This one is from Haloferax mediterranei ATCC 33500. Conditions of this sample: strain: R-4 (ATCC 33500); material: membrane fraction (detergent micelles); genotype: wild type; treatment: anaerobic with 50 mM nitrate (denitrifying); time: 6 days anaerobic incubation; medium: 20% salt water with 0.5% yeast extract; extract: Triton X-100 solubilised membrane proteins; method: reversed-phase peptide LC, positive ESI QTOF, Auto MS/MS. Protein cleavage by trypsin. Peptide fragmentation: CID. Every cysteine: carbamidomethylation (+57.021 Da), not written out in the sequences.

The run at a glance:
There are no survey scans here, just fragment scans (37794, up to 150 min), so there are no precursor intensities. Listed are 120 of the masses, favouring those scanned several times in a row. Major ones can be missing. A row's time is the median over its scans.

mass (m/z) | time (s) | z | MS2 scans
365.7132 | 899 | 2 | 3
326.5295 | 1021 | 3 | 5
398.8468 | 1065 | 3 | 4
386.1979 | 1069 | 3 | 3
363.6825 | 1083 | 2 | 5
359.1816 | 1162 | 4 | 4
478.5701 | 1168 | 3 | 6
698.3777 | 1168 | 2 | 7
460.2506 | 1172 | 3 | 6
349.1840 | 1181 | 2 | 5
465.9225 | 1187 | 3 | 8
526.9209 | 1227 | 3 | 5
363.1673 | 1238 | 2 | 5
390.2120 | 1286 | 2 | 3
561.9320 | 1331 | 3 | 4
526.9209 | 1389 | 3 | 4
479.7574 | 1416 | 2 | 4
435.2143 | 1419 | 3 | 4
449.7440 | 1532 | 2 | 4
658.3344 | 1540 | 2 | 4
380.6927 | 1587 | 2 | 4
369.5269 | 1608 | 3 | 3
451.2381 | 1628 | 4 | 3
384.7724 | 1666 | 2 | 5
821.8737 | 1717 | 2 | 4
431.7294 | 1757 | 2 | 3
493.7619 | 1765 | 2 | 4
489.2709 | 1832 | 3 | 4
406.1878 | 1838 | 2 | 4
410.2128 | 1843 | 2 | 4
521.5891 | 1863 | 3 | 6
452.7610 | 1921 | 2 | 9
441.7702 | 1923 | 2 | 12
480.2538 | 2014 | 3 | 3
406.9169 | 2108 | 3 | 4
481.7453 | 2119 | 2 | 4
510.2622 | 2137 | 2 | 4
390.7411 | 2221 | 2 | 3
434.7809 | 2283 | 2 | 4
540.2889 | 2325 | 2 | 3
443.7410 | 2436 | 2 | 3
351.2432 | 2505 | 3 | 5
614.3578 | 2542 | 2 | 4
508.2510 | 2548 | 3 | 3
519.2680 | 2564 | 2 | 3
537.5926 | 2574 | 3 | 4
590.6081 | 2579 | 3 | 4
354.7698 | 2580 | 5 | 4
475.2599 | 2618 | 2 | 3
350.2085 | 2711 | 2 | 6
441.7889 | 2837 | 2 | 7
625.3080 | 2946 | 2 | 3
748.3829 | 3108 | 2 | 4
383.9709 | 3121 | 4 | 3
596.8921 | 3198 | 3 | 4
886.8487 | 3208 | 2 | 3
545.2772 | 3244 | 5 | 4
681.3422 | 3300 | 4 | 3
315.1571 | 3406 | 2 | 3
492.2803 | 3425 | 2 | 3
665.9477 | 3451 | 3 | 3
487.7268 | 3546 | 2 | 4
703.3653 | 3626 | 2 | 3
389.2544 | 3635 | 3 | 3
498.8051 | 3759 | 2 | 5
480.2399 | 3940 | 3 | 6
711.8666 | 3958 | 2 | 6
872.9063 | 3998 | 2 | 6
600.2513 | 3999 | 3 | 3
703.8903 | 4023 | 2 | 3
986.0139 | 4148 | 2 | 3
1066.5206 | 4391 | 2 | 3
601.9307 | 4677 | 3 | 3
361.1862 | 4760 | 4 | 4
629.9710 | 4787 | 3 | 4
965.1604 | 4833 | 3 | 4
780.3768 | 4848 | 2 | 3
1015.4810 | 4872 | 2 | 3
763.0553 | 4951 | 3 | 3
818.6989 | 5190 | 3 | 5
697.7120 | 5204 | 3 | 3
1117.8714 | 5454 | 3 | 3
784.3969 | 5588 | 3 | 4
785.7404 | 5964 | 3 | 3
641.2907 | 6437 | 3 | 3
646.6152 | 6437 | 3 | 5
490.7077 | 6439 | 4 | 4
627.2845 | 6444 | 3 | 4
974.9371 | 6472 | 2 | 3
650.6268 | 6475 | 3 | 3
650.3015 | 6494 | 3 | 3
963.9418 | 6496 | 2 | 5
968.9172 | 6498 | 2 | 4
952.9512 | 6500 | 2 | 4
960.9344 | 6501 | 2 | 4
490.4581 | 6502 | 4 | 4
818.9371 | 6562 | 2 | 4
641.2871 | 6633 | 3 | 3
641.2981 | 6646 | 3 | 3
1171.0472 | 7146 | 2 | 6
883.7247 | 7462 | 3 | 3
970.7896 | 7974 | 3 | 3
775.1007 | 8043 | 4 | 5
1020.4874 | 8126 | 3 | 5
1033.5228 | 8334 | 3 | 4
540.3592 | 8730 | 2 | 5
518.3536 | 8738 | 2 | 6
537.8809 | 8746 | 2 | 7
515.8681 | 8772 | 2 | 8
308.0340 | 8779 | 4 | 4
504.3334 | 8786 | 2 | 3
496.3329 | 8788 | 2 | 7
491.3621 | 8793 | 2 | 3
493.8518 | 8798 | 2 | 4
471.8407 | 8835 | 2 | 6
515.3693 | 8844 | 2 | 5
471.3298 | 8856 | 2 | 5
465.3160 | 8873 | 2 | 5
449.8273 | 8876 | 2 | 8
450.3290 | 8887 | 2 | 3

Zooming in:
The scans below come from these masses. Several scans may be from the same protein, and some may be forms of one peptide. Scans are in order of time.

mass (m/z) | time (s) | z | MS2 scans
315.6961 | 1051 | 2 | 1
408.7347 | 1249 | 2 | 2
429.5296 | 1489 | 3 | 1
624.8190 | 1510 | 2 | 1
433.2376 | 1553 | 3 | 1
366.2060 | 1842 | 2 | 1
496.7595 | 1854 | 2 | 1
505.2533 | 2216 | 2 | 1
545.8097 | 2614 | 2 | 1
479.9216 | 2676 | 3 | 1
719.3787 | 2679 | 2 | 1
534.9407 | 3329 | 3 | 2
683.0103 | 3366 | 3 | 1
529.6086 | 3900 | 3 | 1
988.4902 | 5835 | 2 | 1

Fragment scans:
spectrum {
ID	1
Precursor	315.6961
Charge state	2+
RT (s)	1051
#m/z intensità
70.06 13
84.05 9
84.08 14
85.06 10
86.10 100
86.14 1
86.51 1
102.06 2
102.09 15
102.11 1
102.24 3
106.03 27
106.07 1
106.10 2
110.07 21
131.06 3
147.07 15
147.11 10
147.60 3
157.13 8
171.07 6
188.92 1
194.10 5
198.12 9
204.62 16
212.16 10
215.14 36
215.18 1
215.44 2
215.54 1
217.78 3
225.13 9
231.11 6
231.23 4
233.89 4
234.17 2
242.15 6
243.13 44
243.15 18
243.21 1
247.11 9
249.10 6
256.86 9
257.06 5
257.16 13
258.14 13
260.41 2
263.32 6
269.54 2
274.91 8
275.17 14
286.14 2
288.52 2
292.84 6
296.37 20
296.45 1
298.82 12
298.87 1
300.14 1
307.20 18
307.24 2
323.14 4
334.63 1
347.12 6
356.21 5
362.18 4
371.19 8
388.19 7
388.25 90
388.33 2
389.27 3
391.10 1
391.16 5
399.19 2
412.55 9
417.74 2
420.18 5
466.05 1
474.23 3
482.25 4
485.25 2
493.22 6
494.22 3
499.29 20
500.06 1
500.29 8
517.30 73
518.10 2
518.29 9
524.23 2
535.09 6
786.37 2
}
Best candidate: no peptide assigned

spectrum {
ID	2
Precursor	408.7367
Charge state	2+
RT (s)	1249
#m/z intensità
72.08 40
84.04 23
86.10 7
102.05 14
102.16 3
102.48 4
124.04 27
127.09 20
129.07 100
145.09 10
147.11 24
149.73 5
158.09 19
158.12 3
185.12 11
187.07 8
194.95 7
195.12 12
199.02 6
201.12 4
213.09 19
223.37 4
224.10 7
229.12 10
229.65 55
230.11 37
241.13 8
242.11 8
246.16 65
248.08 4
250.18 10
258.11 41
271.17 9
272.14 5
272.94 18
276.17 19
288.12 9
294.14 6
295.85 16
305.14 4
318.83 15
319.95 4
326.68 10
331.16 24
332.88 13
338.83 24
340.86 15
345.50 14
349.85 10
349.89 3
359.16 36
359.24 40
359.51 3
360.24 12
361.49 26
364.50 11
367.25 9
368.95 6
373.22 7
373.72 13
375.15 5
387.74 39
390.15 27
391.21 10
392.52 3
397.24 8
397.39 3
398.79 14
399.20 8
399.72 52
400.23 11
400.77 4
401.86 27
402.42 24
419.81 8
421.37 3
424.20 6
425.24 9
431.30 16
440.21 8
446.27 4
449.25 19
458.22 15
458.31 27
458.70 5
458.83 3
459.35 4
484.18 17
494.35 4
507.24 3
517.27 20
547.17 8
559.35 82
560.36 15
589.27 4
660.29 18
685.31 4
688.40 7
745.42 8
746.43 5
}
Best candidate: AGETVLAR
Match probability: 99%
Protein: Putative archaetidylserine decarboxylase proenzyme (psd, I3R0Y6)
Ions assigned:
y2	246.16
y3	359.24
y4	458.31
y4 2+	229.65
y5	559.35
y6	688.40
y7	745.42
y7 2+	373.22
b2	129.07
b3	258.11
b4	359.16
b5	458.22
y5-H2O 2+	271.17
b5-H2O	440.21
a3	230.11
a4	331.16
precursor-H2O 2+	399.72
internal TV	201.12
immonium V	72.08
immonium E-H2O	84.04
immonium L/I	86.10
immonium E	102.05

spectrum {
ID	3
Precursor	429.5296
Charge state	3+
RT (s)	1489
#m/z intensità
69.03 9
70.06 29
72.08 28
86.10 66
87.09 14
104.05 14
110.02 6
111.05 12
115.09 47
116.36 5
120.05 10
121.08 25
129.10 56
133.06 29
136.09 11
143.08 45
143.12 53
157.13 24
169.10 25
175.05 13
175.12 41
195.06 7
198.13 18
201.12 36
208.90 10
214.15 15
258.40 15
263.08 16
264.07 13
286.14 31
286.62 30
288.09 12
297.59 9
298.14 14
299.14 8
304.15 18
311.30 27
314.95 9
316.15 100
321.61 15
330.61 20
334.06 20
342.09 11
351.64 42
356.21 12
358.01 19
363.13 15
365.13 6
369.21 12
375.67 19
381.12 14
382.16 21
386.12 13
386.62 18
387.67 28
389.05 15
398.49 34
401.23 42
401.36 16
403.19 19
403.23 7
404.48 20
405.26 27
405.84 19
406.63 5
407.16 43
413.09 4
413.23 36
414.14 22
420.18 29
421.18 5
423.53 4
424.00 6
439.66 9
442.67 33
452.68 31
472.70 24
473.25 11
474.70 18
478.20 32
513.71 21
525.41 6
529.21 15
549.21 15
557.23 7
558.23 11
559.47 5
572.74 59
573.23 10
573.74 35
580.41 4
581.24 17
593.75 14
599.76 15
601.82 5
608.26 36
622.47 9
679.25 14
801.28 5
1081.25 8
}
Best candidate: unknown

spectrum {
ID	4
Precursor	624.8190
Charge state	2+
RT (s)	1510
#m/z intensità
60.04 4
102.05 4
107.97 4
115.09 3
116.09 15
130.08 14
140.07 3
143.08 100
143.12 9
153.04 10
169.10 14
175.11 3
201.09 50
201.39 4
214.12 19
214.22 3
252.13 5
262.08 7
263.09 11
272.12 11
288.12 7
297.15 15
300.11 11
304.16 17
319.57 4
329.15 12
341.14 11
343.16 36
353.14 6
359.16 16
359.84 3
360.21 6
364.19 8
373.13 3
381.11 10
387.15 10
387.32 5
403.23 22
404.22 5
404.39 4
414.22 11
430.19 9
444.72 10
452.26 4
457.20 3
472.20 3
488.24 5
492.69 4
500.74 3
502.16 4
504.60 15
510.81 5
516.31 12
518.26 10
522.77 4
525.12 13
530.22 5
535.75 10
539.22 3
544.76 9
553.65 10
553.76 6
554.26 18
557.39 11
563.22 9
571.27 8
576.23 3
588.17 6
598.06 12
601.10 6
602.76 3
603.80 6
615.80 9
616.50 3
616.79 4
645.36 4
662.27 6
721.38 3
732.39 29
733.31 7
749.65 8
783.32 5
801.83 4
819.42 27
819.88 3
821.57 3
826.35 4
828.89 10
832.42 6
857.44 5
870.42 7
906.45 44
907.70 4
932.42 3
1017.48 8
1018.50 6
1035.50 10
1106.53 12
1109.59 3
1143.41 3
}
Best candidate: AAAESSSELVER
Match probability: 90%
Protein: Short chain fatty acids transporter (atoE, I3R0K8)
Ions assigned:
y2	304.16
y3	403.23
y4	516.31
y5	645.36
y6	732.39
y7	819.42
y8	906.45
y9	1035.50
y9 2+	518.26
y10	1106.53
b2	143.08
b3	214.12
b4	343.16
b5	430.19
b8	733.31
y8-H2O 2+	444.72
y9-H2O	1017.48
y10-H2O 2+	544.76
a2	115.09
precursor-H2O 2+	615.80
internal AE	201.09
internal AAE	272.12
internal AES	288.12
internal AAES	359.16

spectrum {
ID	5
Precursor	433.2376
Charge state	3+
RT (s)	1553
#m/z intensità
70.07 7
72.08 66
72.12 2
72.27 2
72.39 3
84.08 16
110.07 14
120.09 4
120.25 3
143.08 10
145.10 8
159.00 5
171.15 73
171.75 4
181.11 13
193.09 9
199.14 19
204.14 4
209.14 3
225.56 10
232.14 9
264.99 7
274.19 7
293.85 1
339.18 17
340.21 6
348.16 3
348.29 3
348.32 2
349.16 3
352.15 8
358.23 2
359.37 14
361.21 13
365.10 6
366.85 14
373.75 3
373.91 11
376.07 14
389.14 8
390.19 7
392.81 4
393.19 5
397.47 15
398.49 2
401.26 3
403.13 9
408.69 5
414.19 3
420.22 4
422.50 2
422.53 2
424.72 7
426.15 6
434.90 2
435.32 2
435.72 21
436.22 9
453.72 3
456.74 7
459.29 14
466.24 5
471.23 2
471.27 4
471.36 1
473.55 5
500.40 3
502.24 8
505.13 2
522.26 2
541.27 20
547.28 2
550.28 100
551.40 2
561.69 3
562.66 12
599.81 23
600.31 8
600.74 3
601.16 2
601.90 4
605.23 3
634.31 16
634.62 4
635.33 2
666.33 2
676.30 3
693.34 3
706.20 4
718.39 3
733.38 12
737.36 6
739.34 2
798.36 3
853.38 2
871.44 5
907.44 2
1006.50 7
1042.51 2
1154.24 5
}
Best candidate: VVGTAHVSADSVR
Match probability: 99%
Protein: Conjugal transfer protein TraB (traB, I3R512)
Ions assigned:
y2	274.19
y5	547.28
y6	634.31
y7	733.38
y8 2+	435.72
y10	1042.51
y11 2+	550.28
y12 2+	599.81
b2	199.14
y11-H2O 2+	541.27
b11-H2O	1006.50
a2	171.15
immonium V	72.08
immonium H	110.07

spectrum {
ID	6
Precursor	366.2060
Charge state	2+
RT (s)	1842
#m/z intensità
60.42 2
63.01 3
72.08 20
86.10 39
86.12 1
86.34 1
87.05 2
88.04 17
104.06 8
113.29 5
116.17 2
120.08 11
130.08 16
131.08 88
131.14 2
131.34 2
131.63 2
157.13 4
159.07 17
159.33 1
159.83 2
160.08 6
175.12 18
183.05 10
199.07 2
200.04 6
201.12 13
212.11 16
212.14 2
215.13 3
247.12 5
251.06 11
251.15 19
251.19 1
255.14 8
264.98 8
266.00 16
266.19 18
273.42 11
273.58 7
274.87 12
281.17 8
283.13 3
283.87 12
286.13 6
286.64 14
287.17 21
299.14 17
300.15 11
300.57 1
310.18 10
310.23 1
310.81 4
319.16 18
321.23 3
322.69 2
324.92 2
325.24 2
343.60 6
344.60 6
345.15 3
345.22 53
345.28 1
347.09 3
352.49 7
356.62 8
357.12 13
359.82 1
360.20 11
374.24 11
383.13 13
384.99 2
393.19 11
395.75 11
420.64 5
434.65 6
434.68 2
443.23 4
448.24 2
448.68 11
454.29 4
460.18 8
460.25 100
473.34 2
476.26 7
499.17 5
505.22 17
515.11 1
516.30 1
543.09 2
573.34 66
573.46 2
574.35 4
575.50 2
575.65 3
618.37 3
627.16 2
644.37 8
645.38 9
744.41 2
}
Best candidate: SALDGLR
Match probability: 95%
Protein: Membrane protein (HFX_1269, I3R422)
Ions assigned:
y1	175.12
y3	345.22
y4	460.25
y5	573.34
y5 2+	287.17
y6	644.37
y6 2+	322.69
b2	159.07
y4-NH3	443.23
a2	131.08
internal ALD	300.15
immonium L/I	86.10
immonium D	88.04

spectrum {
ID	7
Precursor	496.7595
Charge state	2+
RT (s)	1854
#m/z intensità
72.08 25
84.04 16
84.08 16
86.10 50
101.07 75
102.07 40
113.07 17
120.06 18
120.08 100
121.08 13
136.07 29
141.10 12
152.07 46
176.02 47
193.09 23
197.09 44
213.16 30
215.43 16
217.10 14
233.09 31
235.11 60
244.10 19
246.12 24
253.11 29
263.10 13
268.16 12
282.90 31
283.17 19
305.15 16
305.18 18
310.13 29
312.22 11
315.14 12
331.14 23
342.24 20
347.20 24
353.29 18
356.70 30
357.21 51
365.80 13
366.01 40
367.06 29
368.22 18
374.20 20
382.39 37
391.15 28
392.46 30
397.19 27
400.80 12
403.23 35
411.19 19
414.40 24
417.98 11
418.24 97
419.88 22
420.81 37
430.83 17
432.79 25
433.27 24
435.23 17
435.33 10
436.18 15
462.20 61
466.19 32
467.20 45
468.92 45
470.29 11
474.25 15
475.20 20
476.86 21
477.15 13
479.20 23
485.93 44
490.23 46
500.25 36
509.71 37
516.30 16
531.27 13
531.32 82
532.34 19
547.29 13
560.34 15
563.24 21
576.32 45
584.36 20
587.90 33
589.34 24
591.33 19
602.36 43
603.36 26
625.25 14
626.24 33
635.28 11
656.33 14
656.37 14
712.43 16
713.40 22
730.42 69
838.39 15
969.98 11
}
Best candidate: FDQALATAR
Match probability: 99%
Protein: Membrane protein (HFX_1269, I3R422)
Ions assigned:
y3	347.20
y4	418.24
y5	531.32
y6	602.36
y7	730.42
b2	263.10
b3	391.15
b4	462.20
y6-H2O	584.36
y7-NH3	713.40
y7-H2O 2+	356.70
a2	235.11
internal ALAT	357.21
immonium Q-NH3	84.04
immonium L/I	86.10
immonium Q	101.07
immonium F	120.08

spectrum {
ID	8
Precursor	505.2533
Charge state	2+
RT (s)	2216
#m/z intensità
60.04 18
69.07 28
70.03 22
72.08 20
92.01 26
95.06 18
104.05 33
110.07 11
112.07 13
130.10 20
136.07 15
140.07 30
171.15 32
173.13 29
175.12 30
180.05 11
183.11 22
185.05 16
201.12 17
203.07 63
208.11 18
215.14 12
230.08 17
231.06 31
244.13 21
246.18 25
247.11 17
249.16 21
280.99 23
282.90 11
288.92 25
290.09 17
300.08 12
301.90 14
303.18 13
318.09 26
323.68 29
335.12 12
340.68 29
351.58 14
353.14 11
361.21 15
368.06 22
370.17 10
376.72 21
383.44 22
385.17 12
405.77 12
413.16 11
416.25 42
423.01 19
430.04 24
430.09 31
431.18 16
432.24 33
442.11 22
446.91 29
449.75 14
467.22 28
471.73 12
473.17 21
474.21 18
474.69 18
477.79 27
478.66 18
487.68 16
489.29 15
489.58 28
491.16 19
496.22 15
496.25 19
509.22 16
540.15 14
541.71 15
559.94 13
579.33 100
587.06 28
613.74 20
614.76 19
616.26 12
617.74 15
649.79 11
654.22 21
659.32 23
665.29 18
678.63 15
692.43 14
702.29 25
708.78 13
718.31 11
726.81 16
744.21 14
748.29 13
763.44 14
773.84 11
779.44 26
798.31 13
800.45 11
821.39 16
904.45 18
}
Best candidate: DDSLYLQR
Match probability: 99%
Protein: YdbS-like PH domain-containing protein (C439_05715, M0J3E3)
Ions assigned:
y1	175.12
y2	303.18
y3	416.25
y4	579.33
y6	779.44
b2	231.06
b3	318.09
b4	431.18
b3-H2O	300.08
b4-H2O	413.16
a2	203.07
a3	290.09
precursor-H2O 2+	496.25
immonium S	60.04

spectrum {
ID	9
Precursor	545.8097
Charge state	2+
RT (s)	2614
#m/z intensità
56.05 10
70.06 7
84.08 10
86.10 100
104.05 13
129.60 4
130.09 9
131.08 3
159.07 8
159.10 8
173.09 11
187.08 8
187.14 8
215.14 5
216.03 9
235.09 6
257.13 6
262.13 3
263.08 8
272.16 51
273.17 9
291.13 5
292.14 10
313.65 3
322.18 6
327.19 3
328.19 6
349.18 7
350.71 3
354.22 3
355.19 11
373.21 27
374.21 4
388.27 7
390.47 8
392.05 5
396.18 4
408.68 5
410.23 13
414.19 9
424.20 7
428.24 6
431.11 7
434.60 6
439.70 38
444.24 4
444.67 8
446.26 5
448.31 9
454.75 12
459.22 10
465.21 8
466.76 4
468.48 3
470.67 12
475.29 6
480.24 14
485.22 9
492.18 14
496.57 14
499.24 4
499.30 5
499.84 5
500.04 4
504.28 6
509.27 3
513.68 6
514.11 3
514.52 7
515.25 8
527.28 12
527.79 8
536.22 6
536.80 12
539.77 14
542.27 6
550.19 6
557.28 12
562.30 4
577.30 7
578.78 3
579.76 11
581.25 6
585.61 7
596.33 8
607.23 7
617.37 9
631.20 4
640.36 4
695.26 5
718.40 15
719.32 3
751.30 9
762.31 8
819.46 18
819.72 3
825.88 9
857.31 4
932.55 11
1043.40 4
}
Best candidate: SAITTAASIAGK
Match probability: 90%
Protein: Membrane protein (HFX_1269, I3R422)
Ions assigned:
y5	475.29
y7	617.37
y8	718.40
y9	819.46
y9 2+	410.23
y10	932.55
b2	159.07
b3	272.16
b4	373.21
y1-NH3	130.09
y8-H2O 2+	350.71
b6-H2O	527.28
a2	131.08
precursor-H2O 2+	536.80
immonium L/I	86.10

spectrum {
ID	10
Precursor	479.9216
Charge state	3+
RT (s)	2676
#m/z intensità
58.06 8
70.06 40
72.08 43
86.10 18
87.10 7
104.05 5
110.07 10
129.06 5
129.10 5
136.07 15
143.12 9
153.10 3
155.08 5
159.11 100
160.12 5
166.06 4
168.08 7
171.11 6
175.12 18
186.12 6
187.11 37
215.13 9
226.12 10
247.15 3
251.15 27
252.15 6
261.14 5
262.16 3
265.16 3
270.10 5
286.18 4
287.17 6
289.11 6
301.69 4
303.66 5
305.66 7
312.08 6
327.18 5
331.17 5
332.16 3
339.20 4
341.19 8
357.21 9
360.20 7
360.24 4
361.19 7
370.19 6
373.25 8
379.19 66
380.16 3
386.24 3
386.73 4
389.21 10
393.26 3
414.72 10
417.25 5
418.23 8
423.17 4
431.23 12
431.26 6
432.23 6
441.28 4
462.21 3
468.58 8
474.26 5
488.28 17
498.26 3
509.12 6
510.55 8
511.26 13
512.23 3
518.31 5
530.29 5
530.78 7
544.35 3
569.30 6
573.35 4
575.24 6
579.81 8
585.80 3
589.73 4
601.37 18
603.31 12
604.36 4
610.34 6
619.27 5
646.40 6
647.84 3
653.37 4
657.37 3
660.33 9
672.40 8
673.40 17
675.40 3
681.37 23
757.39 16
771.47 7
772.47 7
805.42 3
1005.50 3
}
Best candidate: IHPYVAPGDELAR
Match probability: 99%
Protein: Putative archaetidylserine decarboxylase proenzyme (psd, I3R0Y6)
Ions assigned:
y1	175.12
y4	488.28
y5	603.31
y6	660.33
y7	757.39
y7 2+	379.19
y8 2+	414.72
b2	251.15
b4	511.26
b5	610.34
b6	681.37
b6 2+	341.19
b8 2+	418.23
y7-H2O 2+	370.19
y11-NH3 2+	585.80
internal APG	226.12
internal PYVA	431.23
internal PGDEL	512.23
immonium P	70.06
immonium V	72.08
immonium L/I	86.10
immonium H	110.07
immonium Y	136.07

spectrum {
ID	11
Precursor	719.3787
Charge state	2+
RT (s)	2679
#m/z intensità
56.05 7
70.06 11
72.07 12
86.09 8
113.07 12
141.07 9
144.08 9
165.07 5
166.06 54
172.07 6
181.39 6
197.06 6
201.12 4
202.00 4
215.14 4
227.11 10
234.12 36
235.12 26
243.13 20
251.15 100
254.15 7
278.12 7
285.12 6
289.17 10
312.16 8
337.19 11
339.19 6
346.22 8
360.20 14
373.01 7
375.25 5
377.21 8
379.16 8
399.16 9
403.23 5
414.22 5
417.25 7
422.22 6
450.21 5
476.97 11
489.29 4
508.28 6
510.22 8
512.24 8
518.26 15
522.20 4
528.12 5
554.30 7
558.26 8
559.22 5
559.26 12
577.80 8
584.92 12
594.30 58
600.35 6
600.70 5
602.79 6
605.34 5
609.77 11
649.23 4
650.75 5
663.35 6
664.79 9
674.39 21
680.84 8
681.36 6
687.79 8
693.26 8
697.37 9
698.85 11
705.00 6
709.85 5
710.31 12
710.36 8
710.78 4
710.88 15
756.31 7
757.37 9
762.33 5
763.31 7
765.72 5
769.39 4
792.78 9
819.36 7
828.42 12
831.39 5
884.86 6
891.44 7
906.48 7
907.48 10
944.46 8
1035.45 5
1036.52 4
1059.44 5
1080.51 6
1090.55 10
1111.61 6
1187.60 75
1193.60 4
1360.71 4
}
Best candidate: IHPYVAPGDELAR
Match probability: 90%
Protein: Putative archaetidylserine decarboxylase proenzyme (psd, I3R0Y6)
Ions assigned:
y7	757.37
y8	828.42
y10	1090.55
y11	1187.60
y11 2+	594.30
b2	251.15
immonium P	70.06
immonium L/I	86.09

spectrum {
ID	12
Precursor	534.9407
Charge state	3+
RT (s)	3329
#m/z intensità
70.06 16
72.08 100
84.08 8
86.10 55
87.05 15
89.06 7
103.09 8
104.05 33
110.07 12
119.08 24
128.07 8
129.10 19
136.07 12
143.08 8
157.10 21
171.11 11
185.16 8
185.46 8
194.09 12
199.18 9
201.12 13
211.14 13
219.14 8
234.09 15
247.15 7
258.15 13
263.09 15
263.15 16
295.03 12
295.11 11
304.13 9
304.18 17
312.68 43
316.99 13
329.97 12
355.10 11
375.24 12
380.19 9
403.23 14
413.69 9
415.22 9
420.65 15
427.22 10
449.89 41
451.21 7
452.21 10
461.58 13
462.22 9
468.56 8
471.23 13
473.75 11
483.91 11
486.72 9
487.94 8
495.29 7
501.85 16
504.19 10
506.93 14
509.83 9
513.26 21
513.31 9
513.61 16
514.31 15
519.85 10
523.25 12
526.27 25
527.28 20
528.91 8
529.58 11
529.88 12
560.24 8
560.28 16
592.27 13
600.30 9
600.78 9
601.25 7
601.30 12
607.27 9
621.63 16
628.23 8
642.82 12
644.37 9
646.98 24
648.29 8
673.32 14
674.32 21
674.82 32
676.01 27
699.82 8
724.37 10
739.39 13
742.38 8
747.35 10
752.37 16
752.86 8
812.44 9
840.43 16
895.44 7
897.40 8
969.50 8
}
Best candidate: VGVFM(ox)NVTDVHVNR
Match probability: 99%
Protein: Putative archaetidylserine decarboxylase proenzyme (psd, I3R0Y6)
Ions assigned:
y4 2+	263.15
y5 2+	312.68
y6	739.39
y7	840.43
y9 2+	527.28
y10 2+	600.78
y11 2+	674.32
y11 3+	449.89
y13 2+	752.37
b2	157.10
b4	403.23
y10-NH3 2+	592.27
a2	129.10
a4	375.24
precursor-CH4SO 3+	513.61
immonium V	72.08
immonium N	87.05
immonium M	104.05
immonium H	110.07
y11 2+ 13C	674.82

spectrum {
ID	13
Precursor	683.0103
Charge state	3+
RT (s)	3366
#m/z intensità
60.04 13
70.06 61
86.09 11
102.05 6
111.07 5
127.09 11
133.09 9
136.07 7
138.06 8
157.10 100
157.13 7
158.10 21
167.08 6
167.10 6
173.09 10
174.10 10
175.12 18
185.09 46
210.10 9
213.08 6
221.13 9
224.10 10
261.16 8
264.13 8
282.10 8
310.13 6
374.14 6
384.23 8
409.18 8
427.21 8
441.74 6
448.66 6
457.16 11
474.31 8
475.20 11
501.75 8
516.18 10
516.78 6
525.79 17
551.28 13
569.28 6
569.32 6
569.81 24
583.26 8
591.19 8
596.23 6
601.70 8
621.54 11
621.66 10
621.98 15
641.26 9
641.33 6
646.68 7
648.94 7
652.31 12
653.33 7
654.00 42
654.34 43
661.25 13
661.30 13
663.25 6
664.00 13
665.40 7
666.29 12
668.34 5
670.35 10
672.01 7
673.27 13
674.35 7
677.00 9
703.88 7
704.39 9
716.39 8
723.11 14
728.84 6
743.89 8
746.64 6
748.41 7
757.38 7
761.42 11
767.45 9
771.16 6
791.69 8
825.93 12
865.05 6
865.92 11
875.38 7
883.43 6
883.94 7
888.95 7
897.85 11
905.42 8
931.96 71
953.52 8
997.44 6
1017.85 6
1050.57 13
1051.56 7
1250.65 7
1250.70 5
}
Best candidate: SPPDEDGVISPADGHVSVIR
Match probability: 99%
Protein: Putative archaetidylserine decarboxylase proenzyme (psd, I3R0Y6)
Ions assigned:
y1	175.12
y7	767.45
y7 2+	384.23
y8 2+	441.74
y9	953.52
y10	1050.57
y10 2+	525.79
y12	1250.70
y14 2+	703.88
y16 2+	825.93
y17 2+	883.43
y18 2+	931.96
y19 3+	654.00
b2	185.09
b10	997.44
y10-H2O 2+	516.78
a2	157.10
precursor-H2O 3+	677.00
internal PDED	457.16
immonium P	70.06
immonium L/I	86.09
immonium E	102.05
y14 2+ 13C	704.39
y17 2+ 13C	883.94

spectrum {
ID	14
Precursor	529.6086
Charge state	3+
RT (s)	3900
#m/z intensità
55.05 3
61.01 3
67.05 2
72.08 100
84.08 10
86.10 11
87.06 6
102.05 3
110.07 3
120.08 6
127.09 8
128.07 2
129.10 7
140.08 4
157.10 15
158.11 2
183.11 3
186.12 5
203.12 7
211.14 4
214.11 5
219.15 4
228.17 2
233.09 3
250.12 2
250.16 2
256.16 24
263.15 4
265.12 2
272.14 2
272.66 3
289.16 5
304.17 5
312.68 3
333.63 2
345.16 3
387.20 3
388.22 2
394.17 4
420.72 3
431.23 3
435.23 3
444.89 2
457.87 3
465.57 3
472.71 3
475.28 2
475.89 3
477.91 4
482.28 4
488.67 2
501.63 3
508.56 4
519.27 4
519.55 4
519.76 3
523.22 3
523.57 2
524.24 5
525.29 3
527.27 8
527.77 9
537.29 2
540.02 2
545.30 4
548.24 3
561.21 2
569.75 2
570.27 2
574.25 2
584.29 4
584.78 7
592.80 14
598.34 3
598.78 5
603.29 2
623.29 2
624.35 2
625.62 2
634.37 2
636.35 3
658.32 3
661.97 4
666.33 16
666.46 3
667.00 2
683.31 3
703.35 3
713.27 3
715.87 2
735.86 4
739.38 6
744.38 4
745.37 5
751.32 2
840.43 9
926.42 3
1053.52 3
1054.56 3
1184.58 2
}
Relative to scan 12, this peptide measures about 16.00 Da lighter. The peaks in common include scan 12's b2, y4 2+, y5 2+, y6, y7 and y9 2+. Moved by the same mass, divided by the ion's charge: scan 12's y10 2+ to 592.80, y11 2+ to 666.33, y13 2+ to 744.38.
Best candidate: VGVFMNVTDVHVNR
Match probability: 99%
Protein: Putative archaetidylserine decarboxylase proenzyme (psd, I3R0Y6)
Ions assigned:
y2	289.16
y3	388.22
y4	525.29
y4 2+	263.15
y5	624.35
y5 2+	312.68
y6	739.38
y7	840.43
y7 2+	420.72
y9	1053.52
y9 2+	527.27
y10	1184.58
y10 2+	592.80
y11 2+	666.33
y12 2+	715.87
y13 2+	744.38
b2	157.10
b3	256.16
y2-NH3	272.14
y5-NH3 2+	304.17
y10-NH3 2+	584.29
y13-NH3 2+	735.86
a2	129.10
a3	228.17
internal MNV	345.16
immonium V	72.08
immonium N	87.06
immonium H	110.07
immonium F	120.08
y9 2+ 13C	527.77

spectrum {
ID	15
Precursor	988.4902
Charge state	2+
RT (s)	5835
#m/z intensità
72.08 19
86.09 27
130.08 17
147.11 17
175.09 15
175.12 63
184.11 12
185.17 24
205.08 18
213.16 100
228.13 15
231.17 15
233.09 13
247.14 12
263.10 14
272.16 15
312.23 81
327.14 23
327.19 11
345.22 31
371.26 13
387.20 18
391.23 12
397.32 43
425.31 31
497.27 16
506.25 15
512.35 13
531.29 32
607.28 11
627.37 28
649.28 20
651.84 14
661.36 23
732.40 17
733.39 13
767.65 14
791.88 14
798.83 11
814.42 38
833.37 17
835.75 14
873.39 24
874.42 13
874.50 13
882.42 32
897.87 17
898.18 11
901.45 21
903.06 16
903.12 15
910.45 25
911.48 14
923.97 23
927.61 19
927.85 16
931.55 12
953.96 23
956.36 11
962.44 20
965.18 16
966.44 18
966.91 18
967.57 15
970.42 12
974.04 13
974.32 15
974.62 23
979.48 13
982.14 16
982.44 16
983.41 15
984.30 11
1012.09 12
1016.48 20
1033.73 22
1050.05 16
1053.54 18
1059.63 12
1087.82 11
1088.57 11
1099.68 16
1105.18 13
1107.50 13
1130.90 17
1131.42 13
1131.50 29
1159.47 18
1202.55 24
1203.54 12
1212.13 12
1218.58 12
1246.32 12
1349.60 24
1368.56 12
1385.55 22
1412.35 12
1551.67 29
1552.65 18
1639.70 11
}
Best candidate: IVVLSDFADDSPWADAVR
Match probability: 99%
Protein: Membrane protein (HFX_1269, I3R422)
Ions assigned:
y1	175.12
y3	345.22
y5	531.29
y7	814.42
y8	901.45
y9	1016.48
y10	1131.50
y11	1202.55
y12	1349.60
y14	1551.67
y16 2+	882.42
b2	213.16
b3	312.23
b4	425.31
b5	512.35
b6	627.37
a2	185.17
a4	397.32
precursor-H2O 2+	979.48
immonium V	72.08

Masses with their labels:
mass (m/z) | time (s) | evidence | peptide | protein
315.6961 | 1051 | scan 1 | unknown | -
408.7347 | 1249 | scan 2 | AGETVLAR | psd
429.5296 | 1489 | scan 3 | unknown | -
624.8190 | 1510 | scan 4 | AAAESSSELVER | atoE
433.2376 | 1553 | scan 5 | VVGTAHVSADSVR | traB
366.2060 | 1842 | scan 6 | SALDGLR | Membrane protein (I3R422)
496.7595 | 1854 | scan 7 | FDQALATAR | Membrane protein (I3R422)
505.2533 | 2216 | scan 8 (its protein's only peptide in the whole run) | DDSLYLQR | YdbS-like PH domain-containing protein (M0J3E3) (rests on one peptide)
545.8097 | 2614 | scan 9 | SAITTAASIAGK | Membrane protein (I3R422)
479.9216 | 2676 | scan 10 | IHPYVAPGDELAR | psd
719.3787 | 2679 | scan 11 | IHPYVAPGDELAR | psd
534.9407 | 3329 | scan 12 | VGVFM(ox)NVTDVHVNR | psd
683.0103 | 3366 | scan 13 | SPPDEDGVISPADGHVSVIR | psd
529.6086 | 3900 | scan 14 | VGVFMNVTDVHVNR | psd
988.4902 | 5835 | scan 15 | IVVLSDFADDSPWADAVR | Membrane protein (I3R422)

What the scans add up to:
- Scans 2, 10, 11, 12, 13 and 14: 4 peptides of Putative archaetidylserine decarboxylase proenzyme (psd, I3R0Y6). These scans cover residues 49-68, 76-89, 144-156 and 192-199 of its 201 residues.
- Scans 6, 7, 9 and 15: 4 peptides of Membrane protein (HFX_1269, I3R422). These scans cover residues 115-123, 153-159, 169-180 and 184-201 of its 598 residues.